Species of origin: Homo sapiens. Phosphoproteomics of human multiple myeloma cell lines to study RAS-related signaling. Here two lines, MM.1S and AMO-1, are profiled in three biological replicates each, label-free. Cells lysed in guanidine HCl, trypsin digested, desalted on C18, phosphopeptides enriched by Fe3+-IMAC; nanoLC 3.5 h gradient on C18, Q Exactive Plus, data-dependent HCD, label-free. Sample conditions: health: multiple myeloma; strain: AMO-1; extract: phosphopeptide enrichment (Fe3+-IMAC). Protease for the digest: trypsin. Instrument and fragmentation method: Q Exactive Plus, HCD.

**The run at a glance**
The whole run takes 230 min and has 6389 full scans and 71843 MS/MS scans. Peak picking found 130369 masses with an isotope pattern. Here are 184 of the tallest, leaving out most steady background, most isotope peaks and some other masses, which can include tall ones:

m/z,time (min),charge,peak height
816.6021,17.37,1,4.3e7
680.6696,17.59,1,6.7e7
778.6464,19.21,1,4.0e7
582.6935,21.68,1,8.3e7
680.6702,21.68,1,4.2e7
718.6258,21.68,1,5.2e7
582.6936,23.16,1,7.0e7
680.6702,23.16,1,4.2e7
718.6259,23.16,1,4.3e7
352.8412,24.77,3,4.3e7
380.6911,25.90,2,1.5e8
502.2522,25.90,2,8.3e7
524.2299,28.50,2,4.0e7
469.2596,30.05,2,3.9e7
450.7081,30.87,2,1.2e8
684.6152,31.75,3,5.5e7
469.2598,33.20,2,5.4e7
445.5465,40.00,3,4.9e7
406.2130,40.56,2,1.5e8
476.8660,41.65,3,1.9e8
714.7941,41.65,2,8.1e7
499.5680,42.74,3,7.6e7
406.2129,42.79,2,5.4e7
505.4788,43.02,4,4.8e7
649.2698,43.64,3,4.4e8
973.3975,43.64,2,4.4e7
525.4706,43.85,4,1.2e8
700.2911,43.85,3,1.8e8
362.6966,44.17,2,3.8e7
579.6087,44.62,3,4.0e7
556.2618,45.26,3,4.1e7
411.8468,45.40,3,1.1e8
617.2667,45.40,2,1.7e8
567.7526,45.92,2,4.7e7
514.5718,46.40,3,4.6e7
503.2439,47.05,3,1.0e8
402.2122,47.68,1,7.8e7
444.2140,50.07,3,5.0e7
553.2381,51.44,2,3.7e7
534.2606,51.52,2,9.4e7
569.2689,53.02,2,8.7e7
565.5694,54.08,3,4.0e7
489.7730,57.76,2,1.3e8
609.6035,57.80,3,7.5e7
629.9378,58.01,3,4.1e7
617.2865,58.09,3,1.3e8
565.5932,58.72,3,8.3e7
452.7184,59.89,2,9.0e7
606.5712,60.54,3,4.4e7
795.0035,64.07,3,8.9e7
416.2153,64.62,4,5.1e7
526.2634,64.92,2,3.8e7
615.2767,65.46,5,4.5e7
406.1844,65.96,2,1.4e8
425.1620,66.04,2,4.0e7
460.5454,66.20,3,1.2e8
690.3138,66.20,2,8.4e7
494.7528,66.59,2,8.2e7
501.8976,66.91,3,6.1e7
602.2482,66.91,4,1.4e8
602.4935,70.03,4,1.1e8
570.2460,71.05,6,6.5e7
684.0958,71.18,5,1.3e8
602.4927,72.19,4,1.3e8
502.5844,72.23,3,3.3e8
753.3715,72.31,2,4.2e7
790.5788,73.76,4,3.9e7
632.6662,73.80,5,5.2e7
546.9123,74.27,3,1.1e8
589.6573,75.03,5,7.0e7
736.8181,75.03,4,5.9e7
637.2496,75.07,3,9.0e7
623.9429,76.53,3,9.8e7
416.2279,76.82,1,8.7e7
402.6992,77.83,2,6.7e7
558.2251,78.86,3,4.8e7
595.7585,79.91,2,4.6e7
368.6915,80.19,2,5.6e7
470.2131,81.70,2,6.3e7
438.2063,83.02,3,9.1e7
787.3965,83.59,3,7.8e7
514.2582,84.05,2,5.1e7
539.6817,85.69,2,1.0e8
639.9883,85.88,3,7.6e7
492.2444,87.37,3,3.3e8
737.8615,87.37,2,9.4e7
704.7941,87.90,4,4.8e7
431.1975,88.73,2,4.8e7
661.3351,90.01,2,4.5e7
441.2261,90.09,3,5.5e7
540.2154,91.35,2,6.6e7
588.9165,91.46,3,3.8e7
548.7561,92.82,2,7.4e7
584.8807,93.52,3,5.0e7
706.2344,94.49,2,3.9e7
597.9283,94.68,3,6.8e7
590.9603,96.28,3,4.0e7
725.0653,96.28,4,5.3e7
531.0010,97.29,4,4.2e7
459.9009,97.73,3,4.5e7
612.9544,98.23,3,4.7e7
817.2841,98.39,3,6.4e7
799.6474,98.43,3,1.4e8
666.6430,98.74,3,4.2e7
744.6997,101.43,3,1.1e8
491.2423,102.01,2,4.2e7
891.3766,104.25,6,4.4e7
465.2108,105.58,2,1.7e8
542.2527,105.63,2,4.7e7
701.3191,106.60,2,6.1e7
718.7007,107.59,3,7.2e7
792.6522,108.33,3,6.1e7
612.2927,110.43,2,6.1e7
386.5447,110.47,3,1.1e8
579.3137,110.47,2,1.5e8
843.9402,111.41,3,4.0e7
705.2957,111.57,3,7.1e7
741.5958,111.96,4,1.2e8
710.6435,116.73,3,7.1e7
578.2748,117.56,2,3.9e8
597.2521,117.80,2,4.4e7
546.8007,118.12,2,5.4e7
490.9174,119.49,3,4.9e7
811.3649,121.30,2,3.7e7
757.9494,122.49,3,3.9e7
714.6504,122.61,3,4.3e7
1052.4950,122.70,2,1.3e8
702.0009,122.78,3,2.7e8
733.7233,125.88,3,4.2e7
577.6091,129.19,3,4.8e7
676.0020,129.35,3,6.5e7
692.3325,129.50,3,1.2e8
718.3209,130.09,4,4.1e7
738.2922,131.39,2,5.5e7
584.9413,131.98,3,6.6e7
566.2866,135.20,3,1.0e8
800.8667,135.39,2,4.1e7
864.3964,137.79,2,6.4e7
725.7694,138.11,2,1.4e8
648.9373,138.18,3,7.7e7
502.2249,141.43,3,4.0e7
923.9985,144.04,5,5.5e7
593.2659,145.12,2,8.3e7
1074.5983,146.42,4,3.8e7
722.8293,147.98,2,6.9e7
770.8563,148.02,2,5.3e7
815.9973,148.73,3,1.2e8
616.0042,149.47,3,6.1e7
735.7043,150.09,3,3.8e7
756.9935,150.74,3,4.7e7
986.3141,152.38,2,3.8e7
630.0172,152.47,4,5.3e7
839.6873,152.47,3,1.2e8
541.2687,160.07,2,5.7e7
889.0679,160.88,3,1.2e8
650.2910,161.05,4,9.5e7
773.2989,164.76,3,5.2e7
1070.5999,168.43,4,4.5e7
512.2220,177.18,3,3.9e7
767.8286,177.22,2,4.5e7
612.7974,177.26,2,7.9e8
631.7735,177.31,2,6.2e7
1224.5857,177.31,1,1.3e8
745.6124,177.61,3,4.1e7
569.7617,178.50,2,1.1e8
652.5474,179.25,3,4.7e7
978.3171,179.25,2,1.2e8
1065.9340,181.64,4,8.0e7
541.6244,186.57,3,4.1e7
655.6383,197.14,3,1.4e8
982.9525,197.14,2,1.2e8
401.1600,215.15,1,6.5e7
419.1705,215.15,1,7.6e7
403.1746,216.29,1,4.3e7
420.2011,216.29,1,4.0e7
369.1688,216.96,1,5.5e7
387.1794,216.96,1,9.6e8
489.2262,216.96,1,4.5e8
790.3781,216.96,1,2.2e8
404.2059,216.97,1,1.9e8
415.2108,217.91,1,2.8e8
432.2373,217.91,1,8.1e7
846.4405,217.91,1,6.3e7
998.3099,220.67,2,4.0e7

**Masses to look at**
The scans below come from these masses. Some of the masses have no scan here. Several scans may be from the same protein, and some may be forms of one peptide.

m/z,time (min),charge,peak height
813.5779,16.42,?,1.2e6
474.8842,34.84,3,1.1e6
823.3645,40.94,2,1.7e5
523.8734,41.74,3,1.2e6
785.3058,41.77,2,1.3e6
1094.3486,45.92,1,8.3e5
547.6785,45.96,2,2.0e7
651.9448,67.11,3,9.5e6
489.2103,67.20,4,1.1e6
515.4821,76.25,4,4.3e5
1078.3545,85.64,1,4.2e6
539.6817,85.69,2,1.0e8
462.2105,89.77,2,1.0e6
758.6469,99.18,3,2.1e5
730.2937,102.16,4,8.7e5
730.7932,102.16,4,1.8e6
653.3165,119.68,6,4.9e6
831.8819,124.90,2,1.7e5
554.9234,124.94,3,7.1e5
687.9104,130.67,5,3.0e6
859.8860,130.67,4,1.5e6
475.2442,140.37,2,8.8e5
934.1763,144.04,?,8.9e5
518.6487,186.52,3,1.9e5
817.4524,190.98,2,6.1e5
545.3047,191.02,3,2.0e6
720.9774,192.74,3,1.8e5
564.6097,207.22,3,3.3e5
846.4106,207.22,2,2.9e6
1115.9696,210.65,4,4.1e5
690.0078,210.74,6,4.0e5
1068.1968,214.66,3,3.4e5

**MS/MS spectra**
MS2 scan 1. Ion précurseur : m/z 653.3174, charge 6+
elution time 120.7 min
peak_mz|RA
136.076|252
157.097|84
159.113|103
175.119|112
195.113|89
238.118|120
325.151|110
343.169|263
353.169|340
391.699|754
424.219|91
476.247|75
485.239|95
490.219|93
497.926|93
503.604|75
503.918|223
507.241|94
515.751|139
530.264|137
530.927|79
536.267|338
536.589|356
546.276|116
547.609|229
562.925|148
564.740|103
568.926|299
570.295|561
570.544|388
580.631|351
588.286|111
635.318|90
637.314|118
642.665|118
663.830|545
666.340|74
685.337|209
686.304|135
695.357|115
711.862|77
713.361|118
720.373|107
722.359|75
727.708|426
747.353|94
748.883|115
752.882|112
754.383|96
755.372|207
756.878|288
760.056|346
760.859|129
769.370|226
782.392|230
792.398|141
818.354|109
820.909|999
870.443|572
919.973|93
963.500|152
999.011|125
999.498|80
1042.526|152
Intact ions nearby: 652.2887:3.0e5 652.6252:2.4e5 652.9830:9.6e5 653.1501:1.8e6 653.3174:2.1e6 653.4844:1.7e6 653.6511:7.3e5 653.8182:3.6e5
Leading candidate: unassigned

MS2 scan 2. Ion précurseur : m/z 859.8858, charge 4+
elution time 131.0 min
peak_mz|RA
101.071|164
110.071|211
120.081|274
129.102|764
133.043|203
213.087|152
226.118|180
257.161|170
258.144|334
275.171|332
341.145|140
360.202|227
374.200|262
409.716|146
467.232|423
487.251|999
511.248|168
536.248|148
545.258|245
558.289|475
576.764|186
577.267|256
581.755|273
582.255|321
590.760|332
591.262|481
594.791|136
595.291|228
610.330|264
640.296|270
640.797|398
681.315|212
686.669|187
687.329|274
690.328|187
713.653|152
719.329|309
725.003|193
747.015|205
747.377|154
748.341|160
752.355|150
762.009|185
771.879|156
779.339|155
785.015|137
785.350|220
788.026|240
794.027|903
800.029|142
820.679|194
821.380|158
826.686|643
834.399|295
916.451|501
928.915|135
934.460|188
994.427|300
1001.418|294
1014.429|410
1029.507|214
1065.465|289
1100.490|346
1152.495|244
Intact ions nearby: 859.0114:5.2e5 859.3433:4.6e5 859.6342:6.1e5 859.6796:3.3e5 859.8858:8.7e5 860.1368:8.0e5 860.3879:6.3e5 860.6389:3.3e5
Leading candidate: FLS[Phospho]RSVEDVRPHHTDANNQSAC[Carbamidomethyl]FEAPDQK isolated at M+1 - weak, 50%; FLSRS[Phospho]VEDVRPHHTDANNQSAC[Carbamidomethyl]FEAPDQK isolated at M+1 - very weak, 35%
What each peak is for the first candidate: 487.25 is y(4); 129.10 is y(1)-H2O; 916.45 is b(8)-H3PO4; 558.29 is y(5); 1014.43 is b(8); 258.14 is y(2)-NH3; 275.17 is y(2); 719.33 is b(18)+++; 994.43 is y(8); 834.40 is y(7); 1065.47 is y(9); 120.08 is immonium F; 687.33 is y(6); 1152.50 is y(10); 1029.51 is b(18)-H3PO4++; 681.32 is b(17)+++; 110.07 is immonium H; 133.04 is immonium C(cam); 762.01 is b(19)+++; 257.16 is y(2)-H2O; 101.07 is immonium Q; 752.36 is b(12)++; 341.15 is internal PDQ; 928.92 is b(15)++

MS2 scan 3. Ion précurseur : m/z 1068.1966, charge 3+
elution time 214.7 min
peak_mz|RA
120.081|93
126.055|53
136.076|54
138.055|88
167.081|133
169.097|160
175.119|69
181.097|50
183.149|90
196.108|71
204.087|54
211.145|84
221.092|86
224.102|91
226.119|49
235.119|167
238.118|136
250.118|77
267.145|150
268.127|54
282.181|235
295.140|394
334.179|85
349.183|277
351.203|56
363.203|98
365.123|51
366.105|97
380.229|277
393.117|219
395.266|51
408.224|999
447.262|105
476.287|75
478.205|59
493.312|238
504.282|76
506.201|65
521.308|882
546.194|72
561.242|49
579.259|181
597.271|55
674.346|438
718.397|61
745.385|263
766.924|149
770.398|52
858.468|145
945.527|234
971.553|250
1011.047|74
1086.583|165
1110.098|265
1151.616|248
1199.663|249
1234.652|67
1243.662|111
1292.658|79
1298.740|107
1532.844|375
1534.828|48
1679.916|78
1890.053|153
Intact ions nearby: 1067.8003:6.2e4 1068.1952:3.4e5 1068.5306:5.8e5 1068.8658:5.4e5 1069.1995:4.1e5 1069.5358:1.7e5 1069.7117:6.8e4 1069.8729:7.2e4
Leading candidate: GS[Phospho]PALLPST[Phospho]PTMPLFPHVLDLLAPLDSSR - strong, 95%
What each peak is: 408.22 is b(5)-H3PO4; 521.31 is b(6)-H3PO4; 674.35 is y(6); 295.14 is b(4)-H3PO4; 1532.84 is y(14); 349.18 is y(3); 1110.10 is y(20)++; 745.39 is y(7); 971.55 is y(9); 1199.66 is y(11); 1151.62 is y(21)-H3PO4++; 282.18 is internal PAL; 945.53 is y(17)++; 393.12 is b(4); 235.12 is internal PH; 1086.58 is y(10); 169.10 is internal PA; 1890.05 is y(17); 766.92 is y(14)++; 858.47 is y(8); 1243.66 is y(23)-H3PO4++; 1298.74 is y(12); 366.11 is internal PST[Phospho]; 120.08 is immonium F; 224.10 is b(3)-H3PO4; 183.15 is internal LP-CO; 211.15 is internal LP; 1292.66 is y(23)++; 1679.92 is y(15); 1011.05 is y(18)++; 175.12 is y(1); 506.20 is b(5); 718.40 is y(13)++; 478.21 is a(5); 365.12 is a(4); 395.27 is internal PALL

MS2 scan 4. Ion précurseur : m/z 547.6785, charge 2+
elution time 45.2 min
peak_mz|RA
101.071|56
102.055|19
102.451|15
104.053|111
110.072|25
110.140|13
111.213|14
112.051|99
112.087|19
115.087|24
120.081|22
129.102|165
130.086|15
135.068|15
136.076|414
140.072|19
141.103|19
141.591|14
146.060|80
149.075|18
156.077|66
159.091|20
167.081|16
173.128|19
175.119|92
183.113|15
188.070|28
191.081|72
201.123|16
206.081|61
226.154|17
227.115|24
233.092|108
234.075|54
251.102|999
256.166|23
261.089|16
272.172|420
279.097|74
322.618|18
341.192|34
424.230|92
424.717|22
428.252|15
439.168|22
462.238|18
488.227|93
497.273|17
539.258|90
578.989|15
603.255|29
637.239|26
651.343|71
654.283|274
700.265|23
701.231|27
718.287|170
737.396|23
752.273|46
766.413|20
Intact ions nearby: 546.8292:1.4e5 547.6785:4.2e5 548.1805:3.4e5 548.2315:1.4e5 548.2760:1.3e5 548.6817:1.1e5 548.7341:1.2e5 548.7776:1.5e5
Leading candidate: DYDDM[Oxidation]S[Phospho]PR - very strong, 99%
What each peak is: 251.10 is a(2); 272.17 is y(2); 136.08 is immonium Y; 718.29 is y(6)-H3PO4; 104.05 is immonium M; 488.23 is y(4)-H3PO4; 175.12 is y(1); 279.10 is b(2); 341.19 is y(3)-H3PO4; 603.26 is y(5)-H3PO4; 701.23 is y(5); 439.17 is y(3); 112.09 is immonium R-NH3; 261.09 is b(2)-H2O

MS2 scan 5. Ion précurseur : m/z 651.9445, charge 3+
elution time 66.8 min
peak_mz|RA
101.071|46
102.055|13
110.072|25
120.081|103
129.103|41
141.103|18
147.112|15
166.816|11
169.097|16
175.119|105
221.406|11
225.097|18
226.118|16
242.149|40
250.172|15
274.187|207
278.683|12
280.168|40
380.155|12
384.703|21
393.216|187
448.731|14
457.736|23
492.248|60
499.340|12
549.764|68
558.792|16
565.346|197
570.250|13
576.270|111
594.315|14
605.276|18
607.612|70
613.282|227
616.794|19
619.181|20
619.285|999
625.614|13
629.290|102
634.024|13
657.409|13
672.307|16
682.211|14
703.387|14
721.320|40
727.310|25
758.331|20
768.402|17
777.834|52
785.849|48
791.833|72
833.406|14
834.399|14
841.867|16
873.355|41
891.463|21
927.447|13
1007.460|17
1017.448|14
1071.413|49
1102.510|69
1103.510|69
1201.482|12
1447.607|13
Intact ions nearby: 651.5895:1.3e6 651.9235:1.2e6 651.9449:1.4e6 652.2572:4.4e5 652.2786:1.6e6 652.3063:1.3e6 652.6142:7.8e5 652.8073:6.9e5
Leading candidate: EREVDEDS[Phospho]EPEREVR - very strong, 99%
What each peak is: 619.29 is precursor-H3PO4+++; 274.19 is y(2); 393.22 is y(6)++; 175.12 is y(1); 629.29 is b(5); 791.83 is b(13)-H3PO4++; 549.76 is y(9)-H3PO4++; 492.25 is y(8)-H3PO4++; 1071.41 is b(9)-H3PO4; 785.85 is y(13)-H3PO4++; 873.36 is b(7); 280.17 is y(4)++; 727.31 is b(12)-H3PO4++; 457.74 is y(7)++; 384.70 is y(6)-NH3++; 758.33 is b(6); 768.40 is y(6)-NH3; 448.73 is y(7)-H2O++; 102.06 is a(1)

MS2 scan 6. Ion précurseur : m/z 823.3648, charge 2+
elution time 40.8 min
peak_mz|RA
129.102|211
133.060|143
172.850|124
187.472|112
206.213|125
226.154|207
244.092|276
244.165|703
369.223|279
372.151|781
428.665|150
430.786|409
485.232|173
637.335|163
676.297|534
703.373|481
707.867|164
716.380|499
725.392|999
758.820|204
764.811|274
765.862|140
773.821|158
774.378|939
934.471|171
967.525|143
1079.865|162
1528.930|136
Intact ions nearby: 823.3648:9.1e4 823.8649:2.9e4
Leading candidate: DQQLEPKKS[Phospho]TS[Phospho]PK - weak, 55%; DQQLEPKKST[Phospho]S[Phospho]PK - weak, 40%
What each peak is for the first candidate: 774.38 is precursor-H3PO4++; 372.15 is b(3); 244.17 is y(2); 244.09 is b(2); 129.10 is y(1)-H2O; 226.15 is y(2)-H2O; 485.23 is b(4); 934.47 is y(8)-H3PO4; 967.53 is b(8); 765.86 is y(12)++

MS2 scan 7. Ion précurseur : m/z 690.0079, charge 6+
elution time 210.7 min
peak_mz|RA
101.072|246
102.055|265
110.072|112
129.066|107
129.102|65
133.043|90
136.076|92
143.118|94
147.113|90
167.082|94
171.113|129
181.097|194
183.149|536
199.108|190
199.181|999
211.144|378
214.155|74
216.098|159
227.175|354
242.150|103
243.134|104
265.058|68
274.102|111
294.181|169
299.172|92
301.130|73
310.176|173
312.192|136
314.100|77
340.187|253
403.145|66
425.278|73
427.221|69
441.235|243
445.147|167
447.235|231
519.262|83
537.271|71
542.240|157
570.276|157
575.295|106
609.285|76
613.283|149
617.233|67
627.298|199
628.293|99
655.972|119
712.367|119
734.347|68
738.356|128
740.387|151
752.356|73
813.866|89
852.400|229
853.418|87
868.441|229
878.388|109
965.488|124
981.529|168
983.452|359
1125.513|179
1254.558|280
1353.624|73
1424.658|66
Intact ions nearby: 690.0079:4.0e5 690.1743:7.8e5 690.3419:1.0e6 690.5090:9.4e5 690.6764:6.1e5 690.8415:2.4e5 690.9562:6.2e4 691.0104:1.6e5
Leading candidate: IIPTLEEGLQLPS[Phospho]PTATSQLPLESDAVEC[Carbamidomethyl]LNYQHYK - moderate, 65%; IIPTLEEGLQLPSPTATS[Phospho]QLPLESDAVEC[Carbamidomethyl]LNYQHYK - very weak, 10%; IIPTLEEGLQLPSPT[Phospho]ATSQLPLESDAVEC[Carbamidomethyl]LNYQHYK - very weak, 5%; IIPTLEEGLQLPSPTAT[Phospho]SQLPLESDAVEC[Carbamidomethyl]LNYQHYK - very weak, 5%
What each peak is for the first candidate: 199.18 is a(2); 983.45 is y(16)++; 227.18 is b(2); 1254.56 is y(9); 102.06 is immonium E; 340.19 is internal PLE; 101.07 is immonium Q; 441.24 is internal PTLE; 447.24 is y(3); 852.40 is y(6); 627.30 is internal PTLEEG; 1125.51 is y(8); 310.18 is y(2); 294.18 is internal IPT-H2O; 570.28 is internal PTLEE; 613.28 is internal PLESDA; 312.19 is internal IPT; 738.36 is y(5); 965.49 is y(7); 655.97 is y(16)+++; 110.07 is immonium H; 274.10 is internal SDA; 878.39 is y(14)++; 575.30 is y(4); 299.17 is internal GLQ; 136.08 is immonium Y; 133.04 is immonium C(cam); 147.11 is y(1); 813.87 is y(13)++; 425.28 is b(4); 1353.62 is y(10); 427.22 is internal PLES; 403.15 is internal ESDA; 1424.66 is y(11); 129.10 is y(1)-H2O

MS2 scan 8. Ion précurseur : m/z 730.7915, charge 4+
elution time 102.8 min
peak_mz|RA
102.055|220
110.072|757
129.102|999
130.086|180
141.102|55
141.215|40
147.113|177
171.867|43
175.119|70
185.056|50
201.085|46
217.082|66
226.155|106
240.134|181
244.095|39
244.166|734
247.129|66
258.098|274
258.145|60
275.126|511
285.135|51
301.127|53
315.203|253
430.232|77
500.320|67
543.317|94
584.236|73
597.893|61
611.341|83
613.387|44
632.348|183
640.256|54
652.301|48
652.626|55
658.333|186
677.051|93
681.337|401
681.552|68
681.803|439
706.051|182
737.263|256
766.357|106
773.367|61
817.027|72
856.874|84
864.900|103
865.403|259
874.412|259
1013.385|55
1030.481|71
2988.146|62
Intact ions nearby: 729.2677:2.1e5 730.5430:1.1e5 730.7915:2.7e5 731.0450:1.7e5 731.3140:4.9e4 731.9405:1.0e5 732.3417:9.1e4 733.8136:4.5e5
Leading candidate: HHYDSDEKS[Phospho]ET[Phospho]REN[Deamidated]GVTDDLDAPK isolated at M+1 - weak, 50%; HHYDS[Phospho]DEKS[Phospho]ETRENGVTDDLDAPK isolated at M+2 - very weak, 25%; HHYDS[Phospho]DEKSET[Phospho]RENGVTDDLDAPK isolated at M+2 - very weak, 10%
What each peak is for the first candidate: 129.10 is y(1)-H2O; 110.07 is immonium H; 244.17 is y(2); 275.13 is b(2); 874.41 is y(8); 737.26 is b(6)-H2O; 315.20 is y(3); 102.06 is immonium E; 658.33 is y(6); 706.05 is precursor-H3PO4++++; 240.13 is internal EK-H2O; 130.09 is y(1)-NH3; 147.11 is y(1); 226.16 is y(2)-H2O; 543.32 is y(5); 430.23 is y(4); 217.08 is internal TD; 247.13 is a(2); 773.37 is y(7); 258.15 is internal EK; 640.26 is b(5); 301.13 is internal HY

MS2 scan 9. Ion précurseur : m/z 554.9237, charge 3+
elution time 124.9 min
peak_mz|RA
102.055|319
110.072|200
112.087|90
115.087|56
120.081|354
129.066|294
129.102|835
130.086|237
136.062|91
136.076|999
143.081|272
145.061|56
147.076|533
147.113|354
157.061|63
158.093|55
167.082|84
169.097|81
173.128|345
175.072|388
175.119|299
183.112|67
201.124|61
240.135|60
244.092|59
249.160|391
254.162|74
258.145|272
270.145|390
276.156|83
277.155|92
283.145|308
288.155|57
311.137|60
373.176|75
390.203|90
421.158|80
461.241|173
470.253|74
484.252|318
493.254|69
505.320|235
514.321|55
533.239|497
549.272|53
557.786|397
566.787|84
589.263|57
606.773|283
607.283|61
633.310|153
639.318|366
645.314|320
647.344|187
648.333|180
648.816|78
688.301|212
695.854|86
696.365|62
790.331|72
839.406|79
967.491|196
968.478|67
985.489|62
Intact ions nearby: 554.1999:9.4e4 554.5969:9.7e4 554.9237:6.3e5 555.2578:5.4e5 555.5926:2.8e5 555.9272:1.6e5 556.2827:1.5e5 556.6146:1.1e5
Leading candidate: SSLYFPRS[Phospho]PSANEK - strong, 95%
What each peak is: 136.08 is immonium Y; 129.10 is y(1)-H2O; 147.08 is a(2); 533.24 is y(9)++; 557.79 is y(10)-H3PO4++; 249.16 is internal LY-CO; 270.15 is b(3)-H2O; 175.07 is b(2); 639.32 is y(11)-H3PO4++; 147.11 is y(1); 120.08 is immonium F; 173.13 is internal SL-CO; 645.31 is y(6); 102.06 is immonium E; 484.25 is y(9)-H3PO4++; 283.15 is internal YF-CO; 606.77 is y(10)++; 258.15 is y(2)-H2O; 130.09 is y(1)-NH3; 688.30 is y(11)++; 967.49 is y(9)-H3PO4; 461.24 is y(4); 277.16 is internal LY; 390.20 is y(3); 112.09 is immonium R-NH3; 695.85 is y(12)-H3PO4++; 276.16 is y(2); 421.16 is internal PRS[Phospho]; 373.18 is y(3)-NH3; 254.16 is internal PR; 183.11 is internal SL-H2O; 157.06 is b(2)-H2O; 201.12 is internal SL; 311.14 is internal YF; 244.09 is internal NE; 288.16 is b(3)

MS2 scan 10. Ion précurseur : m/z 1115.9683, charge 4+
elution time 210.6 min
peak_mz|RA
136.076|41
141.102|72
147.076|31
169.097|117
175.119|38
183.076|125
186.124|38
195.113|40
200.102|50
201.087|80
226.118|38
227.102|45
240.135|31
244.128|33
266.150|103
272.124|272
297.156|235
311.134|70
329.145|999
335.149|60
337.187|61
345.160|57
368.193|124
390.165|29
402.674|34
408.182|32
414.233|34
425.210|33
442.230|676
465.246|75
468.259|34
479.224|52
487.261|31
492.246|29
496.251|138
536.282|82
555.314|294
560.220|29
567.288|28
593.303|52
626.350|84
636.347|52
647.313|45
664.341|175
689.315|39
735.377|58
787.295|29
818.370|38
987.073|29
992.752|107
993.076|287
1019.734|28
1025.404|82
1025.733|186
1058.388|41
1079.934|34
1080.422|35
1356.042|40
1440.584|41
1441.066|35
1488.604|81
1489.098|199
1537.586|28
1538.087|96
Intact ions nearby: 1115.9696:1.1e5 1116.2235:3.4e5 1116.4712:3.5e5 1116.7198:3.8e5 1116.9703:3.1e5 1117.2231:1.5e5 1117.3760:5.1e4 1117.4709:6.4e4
Leading candidate: [Acetyl]-SAAGLLAPAPAQAGAPPAPEY[Phospho]YPEEDEELESAEDDERS[Phospho]C[Carbamidomethyl]R - very weak, 35%; [Acetyl]-SAAGLLAPAPAQAGAPPAPEYY[Phospho]PEEDEELESAEDDERS[Phospho]C[Carbamidomethyl]R - very weak, 30%; [Acetyl]-SAAGLLAPAPAQAGAPPAPEYYPEEDEELES[Phospho]AEDDERS[Phospho]C[Carbamidomethyl]R - very weak, 20%
What each peak is for the first candidate: 329.15 is b(4); 442.23 is b(5); 555.31 is b(6); 272.12 is b(3); 297.16 is internal PAQ; 496.25 is internal PAQAGA; 183.08 is b(2)-H2O; 368.19 is internal APAQ; 169.10 is internal AP; 266.15 is internal PAP; 1538.09 is y(25)-H3PO4++ isotope; 626.35 is b(7); 536.28 is internal PAPAQA; 201.09 is b(2); 465.25 is internal PAPAQ; 141.10 is internal AP-CO; 311.13 is b(4)-H2O; 337.19 is internal APAP; 335.15 is y(2); 345.16 is y(5)-H3PO4++; 200.10 is internal AQ; 227.10 is internal PE; 136.08 is immonium Y; 195.11 is internal PP; 689.32 is y(5)-H3PO4; 226.12 is internal GAP; 175.12 is y(1); 414.23 is a(5); 402.67 is y(6)-H3PO4++; 244.13 is a(3); 240.14 is internal APA; 390.17 is internal YPE; 787.30 is y(5); 492.25 is internal PPAPE; 1537.59 is y(25)-H3PO4++

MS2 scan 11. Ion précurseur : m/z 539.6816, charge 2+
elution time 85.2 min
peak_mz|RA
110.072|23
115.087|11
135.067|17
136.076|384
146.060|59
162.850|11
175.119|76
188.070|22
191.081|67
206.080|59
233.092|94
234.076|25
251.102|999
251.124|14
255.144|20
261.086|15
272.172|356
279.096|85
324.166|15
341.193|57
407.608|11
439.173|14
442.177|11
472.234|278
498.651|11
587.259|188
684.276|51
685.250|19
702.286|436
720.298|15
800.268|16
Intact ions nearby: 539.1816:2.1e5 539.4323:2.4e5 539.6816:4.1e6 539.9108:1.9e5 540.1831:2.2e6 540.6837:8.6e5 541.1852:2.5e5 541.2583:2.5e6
Against scan 4, this peptide measures about 15.99 Da lighter. Shared peaks include that scan's b(2), y(1), y(2) and y(3). Moved by the same mass: that scan's y(5) to 685.25.
Leading candidate: DYDDMS[Phospho]PR - very strong, 99%
What each peak is: 251.10 is a(2); 702.29 is y(6)-H3PO4; 136.08 is immonium Y; 272.17 is y(2); 472.23 is y(4)-H3PO4; 587.26 is y(5)-H3PO4; 279.10 is b(2); 175.12 is y(1); 341.19 is y(3)-H3PO4; 255.14 is y(2)-NH3; 685.25 is y(5); 800.27 is y(6); 261.09 is b(2)-H2O; 439.17 is y(3)

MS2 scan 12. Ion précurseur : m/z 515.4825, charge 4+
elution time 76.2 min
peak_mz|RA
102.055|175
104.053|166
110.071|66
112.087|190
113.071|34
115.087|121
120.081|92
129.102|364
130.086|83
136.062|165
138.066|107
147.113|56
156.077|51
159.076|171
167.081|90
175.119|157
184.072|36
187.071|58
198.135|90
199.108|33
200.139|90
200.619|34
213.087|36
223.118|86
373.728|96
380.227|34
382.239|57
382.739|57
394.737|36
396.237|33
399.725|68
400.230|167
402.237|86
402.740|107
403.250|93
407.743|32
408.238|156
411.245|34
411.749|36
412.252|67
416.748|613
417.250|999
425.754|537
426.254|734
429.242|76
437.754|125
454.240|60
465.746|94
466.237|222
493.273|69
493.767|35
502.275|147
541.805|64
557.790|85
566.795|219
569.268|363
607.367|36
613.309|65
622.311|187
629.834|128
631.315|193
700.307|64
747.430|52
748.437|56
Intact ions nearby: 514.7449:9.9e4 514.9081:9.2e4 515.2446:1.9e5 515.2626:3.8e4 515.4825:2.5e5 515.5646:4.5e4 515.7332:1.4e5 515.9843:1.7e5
Leading candidate: RPAEDMEEEQAFKRS[Phospho]R - very strong, 99%
What each peak is: 569.27 is b(5); 566.80 is y(9)-H3PO4++; 631.32 is y(10)-H3PO4++; 112.09 is immonium R-NH3; 102.06 is immonium E; 104.05 is immonium M; 175.12 is y(1); 502.28 is y(8)-H3PO4++; 437.75 is y(7)-H3PO4++; 373.73 is y(6)-H3PO4++; 120.08 is immonium F; 700.31 is b(6); 454.24 is b(4)

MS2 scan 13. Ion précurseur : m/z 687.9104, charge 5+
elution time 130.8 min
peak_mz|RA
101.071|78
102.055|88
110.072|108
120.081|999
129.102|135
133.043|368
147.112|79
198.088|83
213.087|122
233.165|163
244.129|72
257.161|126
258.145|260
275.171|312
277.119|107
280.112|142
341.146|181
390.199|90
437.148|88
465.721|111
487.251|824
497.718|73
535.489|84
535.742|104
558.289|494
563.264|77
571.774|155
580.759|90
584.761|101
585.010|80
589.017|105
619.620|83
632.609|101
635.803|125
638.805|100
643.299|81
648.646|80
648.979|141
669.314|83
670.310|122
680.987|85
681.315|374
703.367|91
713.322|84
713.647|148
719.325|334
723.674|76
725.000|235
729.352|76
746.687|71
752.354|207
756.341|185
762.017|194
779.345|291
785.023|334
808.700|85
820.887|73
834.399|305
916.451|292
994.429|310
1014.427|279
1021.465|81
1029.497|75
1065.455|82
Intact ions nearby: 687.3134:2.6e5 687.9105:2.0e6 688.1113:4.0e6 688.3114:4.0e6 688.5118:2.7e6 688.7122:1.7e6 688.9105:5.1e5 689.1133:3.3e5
Leading candidate: FLS[Phospho]RSVEDVRPHHTDANNQSAC[Carbamidomethyl]FEAPDQK - weak, 55%; FLSRS[Phospho]VEDVRPHHTDANNQSAC[Carbamidomethyl]FEAPDQK - weak, 40%
What each peak is for the first candidate: 120.08 is immonium F; 487.25 is y(4); 558.29 is y(5); 681.32 is b(17)+++; 133.04 is immonium C(cam); 719.33 is b(18)+++; 275.17 is y(2); 994.43 is y(8); 834.40 is y(7); 916.45 is b(8)-H3PO4; 1014.43 is b(8); 258.15 is y(2)-NH3; 752.35 is b(12)++; 762.02 is b(19)+++; 341.15 is internal PDQ; 233.17 is a(2); 129.10 is y(1)-H2O; 257.16 is y(2)-H2O; 213.09 is internal PD; 670.31 is y(6)-NH3; 110.07 is immonium H; 277.12 is internal FE; 703.37 is b(12)-H3PO4++; 390.20 is y(3); 437.15 is internal C[Carbamidomethyl]FE; 102.06 is immonium E; 619.62 is b(15)+++; 669.31 is y(6)-H2O; 1021.47 is b(17)++; 643.30 is b(16)+++; 147.11 is y(1); 101.07 is immonium Q; 1029.50 is b(18)-H3PO4++; 820.89 is b(13)++; 497.72 is y(8)++; 244.13 is y(4)++

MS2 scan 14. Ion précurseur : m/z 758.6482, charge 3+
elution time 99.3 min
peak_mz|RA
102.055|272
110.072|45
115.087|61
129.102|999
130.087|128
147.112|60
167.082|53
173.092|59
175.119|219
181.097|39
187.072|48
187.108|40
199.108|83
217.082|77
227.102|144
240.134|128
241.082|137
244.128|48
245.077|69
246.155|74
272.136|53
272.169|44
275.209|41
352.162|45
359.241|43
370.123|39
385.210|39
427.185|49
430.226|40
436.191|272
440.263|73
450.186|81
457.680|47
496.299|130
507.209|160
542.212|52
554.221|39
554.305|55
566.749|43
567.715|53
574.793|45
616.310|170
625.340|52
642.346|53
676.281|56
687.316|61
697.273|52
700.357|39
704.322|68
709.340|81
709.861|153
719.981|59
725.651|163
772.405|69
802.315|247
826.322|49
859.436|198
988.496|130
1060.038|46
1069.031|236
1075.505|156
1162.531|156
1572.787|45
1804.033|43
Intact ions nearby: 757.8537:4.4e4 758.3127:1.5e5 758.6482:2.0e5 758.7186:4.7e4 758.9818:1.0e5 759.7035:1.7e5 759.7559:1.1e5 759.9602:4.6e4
Leading candidate: RDQM[Oxidation]EGS[Phospho]PNSSESFEHIAR isolated at M+1 - very strong, 99%
What each peak is: 102.06 is immonium E; 802.32 is b(7)-H3PO4; 175.12 is y(1); 859.44 is y(7); 725.65 is precursor-H3PO4+++; 507.21 is b(9)-H3PO4++; 1162.53 is y(10); 1075.51 is y(9); 988.50 is y(8); 496.30 is y(4); 450.19 is b(8)-H3PO4++; 246.16 is y(2); 772.41 is y(6); 687.32 is y(12)++; 676.28 is b(5); 272.14 is b(2); 625.34 is y(5); 110.07 is immonium H; 359.24 is y(3); 430.23 is y(7)++

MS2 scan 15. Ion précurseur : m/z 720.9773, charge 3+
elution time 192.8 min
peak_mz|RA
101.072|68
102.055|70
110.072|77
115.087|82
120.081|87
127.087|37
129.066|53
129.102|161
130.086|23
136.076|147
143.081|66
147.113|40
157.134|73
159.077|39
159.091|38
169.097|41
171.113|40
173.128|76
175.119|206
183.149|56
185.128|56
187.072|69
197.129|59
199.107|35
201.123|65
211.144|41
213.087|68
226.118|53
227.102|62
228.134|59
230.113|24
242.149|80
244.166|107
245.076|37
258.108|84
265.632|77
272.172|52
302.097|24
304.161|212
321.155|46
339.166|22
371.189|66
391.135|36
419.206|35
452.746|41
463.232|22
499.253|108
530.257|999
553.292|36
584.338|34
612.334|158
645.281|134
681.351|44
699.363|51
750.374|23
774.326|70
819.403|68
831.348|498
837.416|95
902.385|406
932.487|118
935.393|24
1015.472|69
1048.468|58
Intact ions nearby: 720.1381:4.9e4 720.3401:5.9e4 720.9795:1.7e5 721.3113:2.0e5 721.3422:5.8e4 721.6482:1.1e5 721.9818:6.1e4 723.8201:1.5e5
Leading candidate: AAVQELSS[Phospho]S[Phospho]ILAGEDPEER - weak, 60%; AAVQELS[Phospho]SS[Phospho]ILAGEDPEER - very weak, 20%; AAVQELS[Phospho]S[Phospho]SILAGEDPEER - very weak, 15%
What each peak is for the first candidate: 530.26 is y(4); 831.35 is y(7); 902.39 is y(8); 304.16 is y(2); 175.12 is y(1); 612.33 is b(6); 645.28 is y(5); 499.25 is b(5); 258.11 is internal QE; 115.09 is a(2); 242.15 is b(3); 265.63 is y(4)++; 173.13 is internal LS-CO; 157.13 is internal LA-CO; 774.33 is y(6); 102.06 is immonium E; 187.07 is internal GE; 1015.47 is y(9); 213.09 is internal DP; 101.07 is immonium Q; 371.19 is internal QEL; 143.08 is b(2); 201.12 is internal LS; 227.10 is internal PE; 228.13 is internal VQ; 1048.47 is b(10)-H3PO4; 185.13 is internal LA; 129.07 is internal AG; 699.36 is b(7); 681.35 is b(7)-H2O; 171.11 is internal AV; 159.08 is internal GE-CO; 245.08 is internal ED; 199.11 is internal PE-CO; 584.34 is a(6); 302.10 is internal GED; 935.39 is b(9)-H3PO4; 230.11 is internal QE-CO

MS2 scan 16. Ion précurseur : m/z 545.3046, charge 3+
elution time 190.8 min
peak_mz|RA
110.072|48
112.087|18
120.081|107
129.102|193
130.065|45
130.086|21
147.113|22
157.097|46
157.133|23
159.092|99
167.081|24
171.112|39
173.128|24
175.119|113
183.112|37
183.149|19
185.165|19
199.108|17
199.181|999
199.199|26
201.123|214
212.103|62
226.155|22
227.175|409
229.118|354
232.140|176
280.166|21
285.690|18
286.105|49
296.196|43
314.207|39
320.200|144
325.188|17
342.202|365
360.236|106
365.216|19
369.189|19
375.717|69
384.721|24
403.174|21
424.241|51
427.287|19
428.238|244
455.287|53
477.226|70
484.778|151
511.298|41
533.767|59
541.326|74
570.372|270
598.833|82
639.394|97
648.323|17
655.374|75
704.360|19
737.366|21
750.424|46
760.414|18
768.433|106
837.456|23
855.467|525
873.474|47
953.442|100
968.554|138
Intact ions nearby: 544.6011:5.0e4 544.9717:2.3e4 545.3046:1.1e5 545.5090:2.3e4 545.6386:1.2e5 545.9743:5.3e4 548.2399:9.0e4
Leading candidate: IILDLISES[Phospho]PIKGR - very strong, 99%
What each peak is: 199.18 is a(2); 855.47 is y(8)-H3PO4; 227.18 is b(2); 342.20 is internal ILD; 229.12 is internal LD; 570.37 is y(5); 428.24 is y(8)-H3PO4++; 201.12 is internal IS; 232.14 is y(2); 484.78 is y(9)-H3PO4++; 320.20 is y(6)-H3PO4++; 968.55 is y(9)-H3PO4; 175.12 is y(1); 768.43 is y(7)-H3PO4; 360.24 is y(3); 953.44 is y(8); 639.39 is y(6)-H3PO4; 598.83 is y(11)-H3PO4++; 655.37 is y(12)-H3PO4++; 541.33 is y(10)-H3PO4++; 477.23 is y(8)++; 533.77 is y(9)++; 455.29 is b(4); 296.20 is internal LIS-H2O; 314.21 is internal LIS; 183.11 is internal IS-H2O; 384.72 is y(7)-H3PO4++; 173.13 is internal IS-CO; 737.37 is y(6); 369.19 is y(6)++; 704.36 is y(12)++; 112.09 is immonium R-NH3; 285.69 is y(5)++

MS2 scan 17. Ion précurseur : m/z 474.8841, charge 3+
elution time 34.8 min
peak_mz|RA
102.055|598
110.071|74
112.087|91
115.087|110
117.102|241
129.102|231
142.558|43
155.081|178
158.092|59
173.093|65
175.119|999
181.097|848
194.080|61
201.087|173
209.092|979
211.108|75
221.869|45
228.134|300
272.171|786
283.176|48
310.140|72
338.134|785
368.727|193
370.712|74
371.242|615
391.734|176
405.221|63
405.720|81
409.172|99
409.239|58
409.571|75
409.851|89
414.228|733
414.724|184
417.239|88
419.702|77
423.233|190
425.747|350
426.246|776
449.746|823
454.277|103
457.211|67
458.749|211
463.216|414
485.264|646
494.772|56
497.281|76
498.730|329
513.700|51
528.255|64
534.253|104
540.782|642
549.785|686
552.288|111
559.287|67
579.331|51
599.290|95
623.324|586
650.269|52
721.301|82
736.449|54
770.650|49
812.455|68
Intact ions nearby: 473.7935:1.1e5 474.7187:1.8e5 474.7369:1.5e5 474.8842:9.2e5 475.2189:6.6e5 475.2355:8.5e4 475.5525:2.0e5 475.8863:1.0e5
Leading candidate: EPEAASSRGS[Phospho]PVR - moderate, 80%; EPEAASS[Phospho]RGSPVR - very weak, 10%
What each peak is for the first candidate: 175.12 is y(1); 209.09 is b(2)-H2O; 449.75 is y(9)-H3PO4++; 338.13 is b(3)-H2O; 414.23 is y(8)-H3PO4++; 549.79 is y(11)-H3PO4++; 485.26 is y(10)-H3PO4++; 371.24 is y(3); 102.06 is a(1); 463.22 is y(8)++; 498.73 is y(9)++; 201.09 is internal EA; 534.25 is y(10)++; 409.17 is b(4)-H2O; 112.09 is immonium R-NH3; 419.70 is y(7)++; 497.28 is y(5)-H3PO4; 370.71 is y(7)-H3PO4++; 173.09 is internal EA-CO; 158.09 is y(1)-NH3

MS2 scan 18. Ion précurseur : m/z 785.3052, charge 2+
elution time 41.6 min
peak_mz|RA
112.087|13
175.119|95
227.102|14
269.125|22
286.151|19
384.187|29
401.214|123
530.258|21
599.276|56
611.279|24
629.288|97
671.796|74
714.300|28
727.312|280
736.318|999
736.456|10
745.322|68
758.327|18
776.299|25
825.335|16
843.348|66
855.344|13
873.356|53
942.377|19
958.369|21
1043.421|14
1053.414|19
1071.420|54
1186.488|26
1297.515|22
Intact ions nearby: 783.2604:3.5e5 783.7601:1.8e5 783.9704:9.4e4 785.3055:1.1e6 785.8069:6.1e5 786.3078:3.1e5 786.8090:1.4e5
Against scan 5, this peptide measures about 384.22 Da lighter. Recurring here: scan 5's b(5), b(6), b(7) and y(1).
Leading candidate: EREVDEDS[Phospho]EPER - very strong, 99%
What each peak is: 736.32 is precursor-H3PO4++; 401.21 is y(3); 629.29 is b(5); 175.12 is y(1); 671.80 is y(11)-H3PO4++; 843.35 is y(7)-H3PO4; 599.28 is y(5)-H3PO4; 1071.42 is b(9)-H3PO4; 873.36 is b(7); 384.19 is y(3)-NH3; 714.30 is y(6)-H3PO4; 1186.49 is y(10)-H3PO4; 776.30 is precursor-H2O++; 611.28 is b(5)-H2O; 1297.52 is b(11)-H3PO4; 269.13 is b(2)-NH3; 958.37 is y(8)-H3PO4; 530.26 is y(4); 942.38 is b(8)-H3PO4; 286.15 is b(2); 758.33 is b(6); 227.10 is internal EP; 855.34 is b(7)-H2O; 112.09 is immonium R-NH3

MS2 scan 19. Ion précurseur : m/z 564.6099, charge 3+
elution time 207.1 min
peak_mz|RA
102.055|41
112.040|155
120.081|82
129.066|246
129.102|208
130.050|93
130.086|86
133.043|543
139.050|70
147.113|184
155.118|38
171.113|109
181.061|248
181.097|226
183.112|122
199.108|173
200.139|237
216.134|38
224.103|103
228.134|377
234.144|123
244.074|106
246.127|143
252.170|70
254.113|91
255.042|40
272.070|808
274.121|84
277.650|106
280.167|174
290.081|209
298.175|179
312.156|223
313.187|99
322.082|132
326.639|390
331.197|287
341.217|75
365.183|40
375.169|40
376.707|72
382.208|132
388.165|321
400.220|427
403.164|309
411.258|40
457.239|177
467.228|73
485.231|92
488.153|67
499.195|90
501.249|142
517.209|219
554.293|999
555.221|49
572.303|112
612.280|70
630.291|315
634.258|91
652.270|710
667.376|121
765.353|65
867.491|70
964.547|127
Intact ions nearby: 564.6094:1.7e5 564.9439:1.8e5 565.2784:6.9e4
Leading candidate: [Acetyl]-SC[Carbamidomethyl]INLPTVLPGS[Phospho]PSK - very strong, 99%
What each peak is: 554.29 is y(6)-H3PO4; 272.07 is b(2)-H2O; 652.27 is y(6); 133.04 is immonium C(cam); 400.22 is y(4)-H3PO4; 326.64 is y(6)++; 228.13 is internal IN; 388.17 is internal C[Carbamidomethyl]IN; 630.29 is b(5); 403.16 is b(3); 331.20 is y(3); 200.14 is internal IN-CO; 181.10 is internal PT-H2O; 517.21 is b(4); 290.08 is b(2); 129.10 is y(1)-H2O; 147.11 is y(1); 298.18 is internal PTV; 457.24 is y(5)-H3PO4; 280.17 is internal PTV-H2O; 199.11 is internal PT; 246.13 is internal C[Carbamidomethyl]I-CO; 501.25 is internal C[Carbamidomethyl]INL; 322.08 is internal PGS[Phospho]; 964.55 is y(10)-H3PO4; 234.14 is y(2); 667.38 is y(7)-H3PO4; 171.11 is internal PT-CO; 277.65 is y(6)-H3PO4++; 313.19 is y(3)-H2O; 130.05 is b(1); 634.26 is y(6)-H2O; 499.20 is b(4)-H2O; 130.09 is y(1)-NH3; 274.12 is internal C[Carbamidomethyl]I; 341.22 is internal INL; 612.28 is b(5)-H2O; 867.49 is y(9)-H3PO4; 765.35 is y(7); 555.22 is y(5); 102.06 is a(1); 411.26 is internal LPTV; 375.17 is a(3); 216.13 is y(2)-H2O

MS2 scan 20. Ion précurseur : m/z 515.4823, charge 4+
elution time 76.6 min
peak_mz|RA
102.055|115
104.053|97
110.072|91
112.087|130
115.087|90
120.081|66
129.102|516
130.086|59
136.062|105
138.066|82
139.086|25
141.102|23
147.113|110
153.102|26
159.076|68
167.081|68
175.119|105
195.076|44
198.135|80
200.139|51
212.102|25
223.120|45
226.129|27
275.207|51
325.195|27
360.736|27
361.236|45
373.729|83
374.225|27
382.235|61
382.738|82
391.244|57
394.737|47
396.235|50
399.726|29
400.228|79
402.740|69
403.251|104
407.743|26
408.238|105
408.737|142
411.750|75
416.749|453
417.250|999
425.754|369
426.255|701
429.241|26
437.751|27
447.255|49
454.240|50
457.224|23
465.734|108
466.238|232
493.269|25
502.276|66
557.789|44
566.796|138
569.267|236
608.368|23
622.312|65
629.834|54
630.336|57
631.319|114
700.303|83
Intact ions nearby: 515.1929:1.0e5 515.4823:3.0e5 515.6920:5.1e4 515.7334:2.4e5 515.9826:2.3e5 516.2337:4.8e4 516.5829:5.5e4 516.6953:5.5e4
Same precursor as scan 12 and at about the same time. Recurring here: scan 12's b(4), b(5), b(6) and y(1).
Leading candidate: RPAEDMEEEQAFKRS[Phospho]R - very strong, 99%
What each peak is: 569.27 is b(5); 566.80 is y(9)-H3PO4++; 112.09 is immonium R-NH3; 102.06 is immonium E; 631.32 is y(10)-H3PO4++; 175.12 is y(1); 104.05 is immonium M; 700.30 is b(6); 373.73 is y(6)-H3PO4++; 502.28 is y(8)-H3PO4++; 120.08 is immonium F; 454.24 is b(4); 325.20 is b(3); 437.75 is y(7)-H3PO4++

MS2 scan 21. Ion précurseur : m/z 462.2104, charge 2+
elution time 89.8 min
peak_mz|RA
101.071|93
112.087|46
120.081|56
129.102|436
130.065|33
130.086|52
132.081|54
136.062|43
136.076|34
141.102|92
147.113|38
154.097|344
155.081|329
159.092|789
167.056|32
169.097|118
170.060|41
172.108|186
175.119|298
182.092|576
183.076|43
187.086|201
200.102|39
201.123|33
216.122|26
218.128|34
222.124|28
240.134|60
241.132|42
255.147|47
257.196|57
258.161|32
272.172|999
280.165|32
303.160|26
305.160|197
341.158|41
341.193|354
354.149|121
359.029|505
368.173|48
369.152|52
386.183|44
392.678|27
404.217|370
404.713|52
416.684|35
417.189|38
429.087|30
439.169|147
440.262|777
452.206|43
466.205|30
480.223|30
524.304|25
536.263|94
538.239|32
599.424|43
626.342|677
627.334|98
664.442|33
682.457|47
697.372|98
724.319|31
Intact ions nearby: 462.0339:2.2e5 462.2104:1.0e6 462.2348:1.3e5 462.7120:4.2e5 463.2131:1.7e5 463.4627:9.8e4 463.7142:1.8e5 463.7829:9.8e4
Leading candidate: QAWVS[Phospho]PR - very strong, 99%
What each peak is: 272.17 is y(2); 159.09 is immonium W; 440.26 is y(4)-H3PO4; 626.34 is y(5)-H3PO4; 182.09 is b(2)-H2O; 341.19 is y(3)-H3PO4; 175.12 is y(1); 172.11 is a(2); 439.17 is y(3); 354.15 is y(5)-NH3++; 697.37 is y(6)-H3PO4; 101.07 is a(1); 369.15 is b(3)-NH3; 368.17 is b(3)-H2O; 255.15 is y(2)-NH3; 112.09 is immonium R-NH3; 386.18 is b(3); 183.08 is b(2)-NH3; 200.10 is b(2); 538.24 is y(4); 724.32 is y(5)

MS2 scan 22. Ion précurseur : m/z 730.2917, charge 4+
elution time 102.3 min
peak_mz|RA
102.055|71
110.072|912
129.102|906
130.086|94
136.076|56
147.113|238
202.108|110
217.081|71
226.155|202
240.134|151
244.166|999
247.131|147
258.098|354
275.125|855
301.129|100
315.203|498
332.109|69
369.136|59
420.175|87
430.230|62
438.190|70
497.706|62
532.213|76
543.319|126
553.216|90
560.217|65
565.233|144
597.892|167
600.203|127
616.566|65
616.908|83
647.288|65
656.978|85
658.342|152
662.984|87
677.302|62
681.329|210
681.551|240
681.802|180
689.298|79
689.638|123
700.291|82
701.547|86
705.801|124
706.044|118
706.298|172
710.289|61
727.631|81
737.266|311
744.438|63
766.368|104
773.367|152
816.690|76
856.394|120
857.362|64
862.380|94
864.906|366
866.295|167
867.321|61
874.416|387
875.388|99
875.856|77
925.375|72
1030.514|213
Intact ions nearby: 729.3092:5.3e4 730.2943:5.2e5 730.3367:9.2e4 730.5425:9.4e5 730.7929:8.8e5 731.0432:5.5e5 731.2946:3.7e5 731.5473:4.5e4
Leading candidate: HHYDS[Phospho]DEKS[Phospho]ETRENGVTDDLDAPK - weak, 60%; HHYDS[Phospho]DEKSET[Phospho]RENGVTDDLDAPK - very weak, 35%
What each peak is for the first candidate: 244.17 is y(2); 110.07 is immonium H; 129.10 is y(1)-H2O; 275.13 is b(2); 315.20 is y(3); 874.42 is y(8); 864.91 is y(16)-H3PO4++; 737.27 is b(6)-H3PO4; 147.11 is y(1); 1030.51 is y(10); 226.16 is y(2)-H2O; 773.37 is y(7); 658.34 is y(6); 247.13 is a(2); 543.32 is y(5); 705.80 is precursor-H3PO4++++; 301.13 is internal HY; 130.09 is y(1)-NH3; 553.22 is b(4); 420.18 is b(3)-H2O; 217.08 is internal TD; 102.06 is immonium E; 438.19 is b(3); 332.11 is internal TDD; 430.23 is y(4); 497.71 is b(8)-H3PO4++; 369.14 is b(6)-H3PO4++; 136.08 is immonium Y

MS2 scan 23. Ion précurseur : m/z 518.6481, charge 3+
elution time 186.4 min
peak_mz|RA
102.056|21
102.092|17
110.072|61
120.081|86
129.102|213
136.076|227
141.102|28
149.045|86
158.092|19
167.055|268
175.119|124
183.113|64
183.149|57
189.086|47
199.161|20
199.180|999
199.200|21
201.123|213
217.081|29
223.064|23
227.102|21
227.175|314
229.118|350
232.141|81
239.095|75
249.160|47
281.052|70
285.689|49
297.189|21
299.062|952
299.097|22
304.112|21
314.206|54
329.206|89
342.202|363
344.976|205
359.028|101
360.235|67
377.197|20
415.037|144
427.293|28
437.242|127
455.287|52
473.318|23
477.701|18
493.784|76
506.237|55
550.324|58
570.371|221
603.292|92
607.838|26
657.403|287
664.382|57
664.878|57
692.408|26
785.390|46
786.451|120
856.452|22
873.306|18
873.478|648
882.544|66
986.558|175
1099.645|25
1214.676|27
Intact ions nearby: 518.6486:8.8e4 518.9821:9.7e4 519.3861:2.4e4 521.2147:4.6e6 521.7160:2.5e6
Against scan 16, the neutral mass is about 79.97 Da lighter. The peaks in common include that scan's b(2), b(4), y(1), y(2), y(3), y(5) and y(5)++. Moved by the same mass, divided by the ion's charge: scan 16's y(6) to 657.40, y(6)++ to 329.21, y(8) to 873.48, y(8)++ to 437.24, y(9)++ to 493.78.
Leading candidate: IILDLISESPIKGR - very strong, 99%
What each peak is: 199.18 is a(2); 873.48 is y(8); 342.20 is internal ILD; 229.12 is internal LD; 227.18 is b(2); 657.40 is y(6); 570.37 is y(5); 201.12 is internal IS; 986.56 is y(9); 437.24 is y(8)++; 175.12 is y(1); 786.45 is y(7); 329.21 is y(6)++; 232.14 is y(2); 493.78 is y(9)++; 360.24 is y(3); 183.11 is internal IS-H2O; 550.32 is y(10)++; 664.88 is y(12)++ isotope; 664.38 is y(12)++; 314.21 is internal LIS; 455.29 is b(4); 285.69 is y(5)++; 189.09 is internal SE-CO; 217.08 is internal SE; 427.29 is a(4); 1214.68 is y(11); 607.84 is y(11)++; 1099.65 is y(10); 473.32 is y(4); 856.45 is y(8)-NH3; 102.06 is immonium E; 304.11 is internal SES; 158.09 is y(1)-NH3

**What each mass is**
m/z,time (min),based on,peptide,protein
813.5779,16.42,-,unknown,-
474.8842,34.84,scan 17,EPEAASSRGS[Phospho]PVR (site uncertain),USP39
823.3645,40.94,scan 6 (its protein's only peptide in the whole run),DQQLEPKKS[Phospho]TS[Phospho]PK (site uncertain),SMAP1 (rests on one peptide)
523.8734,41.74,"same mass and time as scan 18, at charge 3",EREVDEDS[Phospho]EPER,USP39
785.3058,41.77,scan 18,EREVDEDS[Phospho]EPER,USP39
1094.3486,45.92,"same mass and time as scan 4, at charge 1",DYDDM[Oxidation]S[Phospho]PR,HNRNPK
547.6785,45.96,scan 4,DYDDM[Oxidation]S[Phospho]PR,HNRNPK
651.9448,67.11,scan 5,EREVDEDS[Phospho]EPEREVR,USP39
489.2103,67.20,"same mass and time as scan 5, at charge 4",EREVDEDS[Phospho]EPEREVR,USP39
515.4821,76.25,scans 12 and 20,RPAEDMEEEQAFKRS[Phospho]R,HNRNPK
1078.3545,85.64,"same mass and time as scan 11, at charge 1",DYDDMS[Phospho]PR,HNRNPK
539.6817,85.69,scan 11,DYDDMS[Phospho]PR,HNRNPK
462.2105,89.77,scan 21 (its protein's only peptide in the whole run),QAWVS[Phospho]PR,JSRP1 (rests on one peptide)
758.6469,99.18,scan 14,RDQM[Oxidation]EGS[Phospho]PNSSESFEHIAR isolated at M+1,PRRC2C
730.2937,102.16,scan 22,HHYDS[Phospho]DEKS[Phospho]ETRENGVTDDLDAPK (site uncertain),DDX50
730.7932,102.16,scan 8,HHYDSDEKS[Phospho]ET[Phospho]REN[Deamidated]GVTDDLDAPK isolated at M+1 (modification uncertain),DDX50
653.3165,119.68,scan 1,unknown,-
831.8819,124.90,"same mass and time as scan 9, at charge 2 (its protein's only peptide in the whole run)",SSLYFPRS[Phospho]PSANEK,FCHSD2 (rests on one peptide)
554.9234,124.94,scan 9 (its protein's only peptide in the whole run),SSLYFPRS[Phospho]PSANEK,FCHSD2 (rests on one peptide)
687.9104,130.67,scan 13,FLS[Phospho]RSVEDVRPHHTDANNQSAC[Carbamidomethyl]FEAPDQK (site uncertain),PRRC2C
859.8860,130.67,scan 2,FLS[Phospho]RSVEDVRPHHTDANNQSAC[Carbamidomethyl]FEAPDQK isolated at M+1 (site uncertain),PRRC2C
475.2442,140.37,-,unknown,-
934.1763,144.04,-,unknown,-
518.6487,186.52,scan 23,IILDLISESPIKGR,HNRNPK
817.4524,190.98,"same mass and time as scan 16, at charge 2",IILDLISES[Phospho]PIKGR,HNRNPK
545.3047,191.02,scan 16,IILDLISES[Phospho]PIKGR,HNRNPK
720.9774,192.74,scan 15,AAVQELSS[Phospho]S[Phospho]ILAGEDPEER (site uncertain),PSEN1
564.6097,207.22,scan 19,[Acetyl]-SC[Carbamidomethyl]INLPTVLPGS[Phospho]PSK,TK1
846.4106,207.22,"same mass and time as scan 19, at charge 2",[Acetyl]-SC[Carbamidomethyl]INLPTVLPGS[Phospho]PSK,TK1
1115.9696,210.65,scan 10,[Acetyl]-SAAGLLAPAPAQAGAPPAPEY[Phospho]YPEEDEELESAEDDERS[Phospho]C[Carbamidomethyl]R (site uncertain),SUDS3
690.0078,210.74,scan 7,IIPTLEEGLQLPS[Phospho]PTATSQLPLESDAVEC[Carbamidomethyl]LNYQHYK (site uncertain),HNRNPK
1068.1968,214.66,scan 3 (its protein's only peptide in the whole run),GS[Phospho]PALLPST[Phospho]PTMPLFPHVLDLLAPLDSSR,ZC3H7B (rests on one peptide)

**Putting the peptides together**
- Scans 2, 13 and 14: 2 peptides of Protein PRRC2C (PRRC2C, Q9Y520). These scans cover residues 773-791 and 874-902 of its 2896 residues.
- Scans 4, 7, 11, 12, 16, 20 and 23: 4 peptides of Heterogeneous nuclear ribonucleoprotein K (HNRNPK, P61978). These scans cover residues 22-37, 104-139, 208-221 and 279-286 of its 463 residues.
- Scans 5, 17 and 18: 3 peptides of Ubiquitin carboxyl-terminal hydrolase 39 (USP39, Q53GS9). These scans cover residues 37-49 and 75-89 of its 565 residues.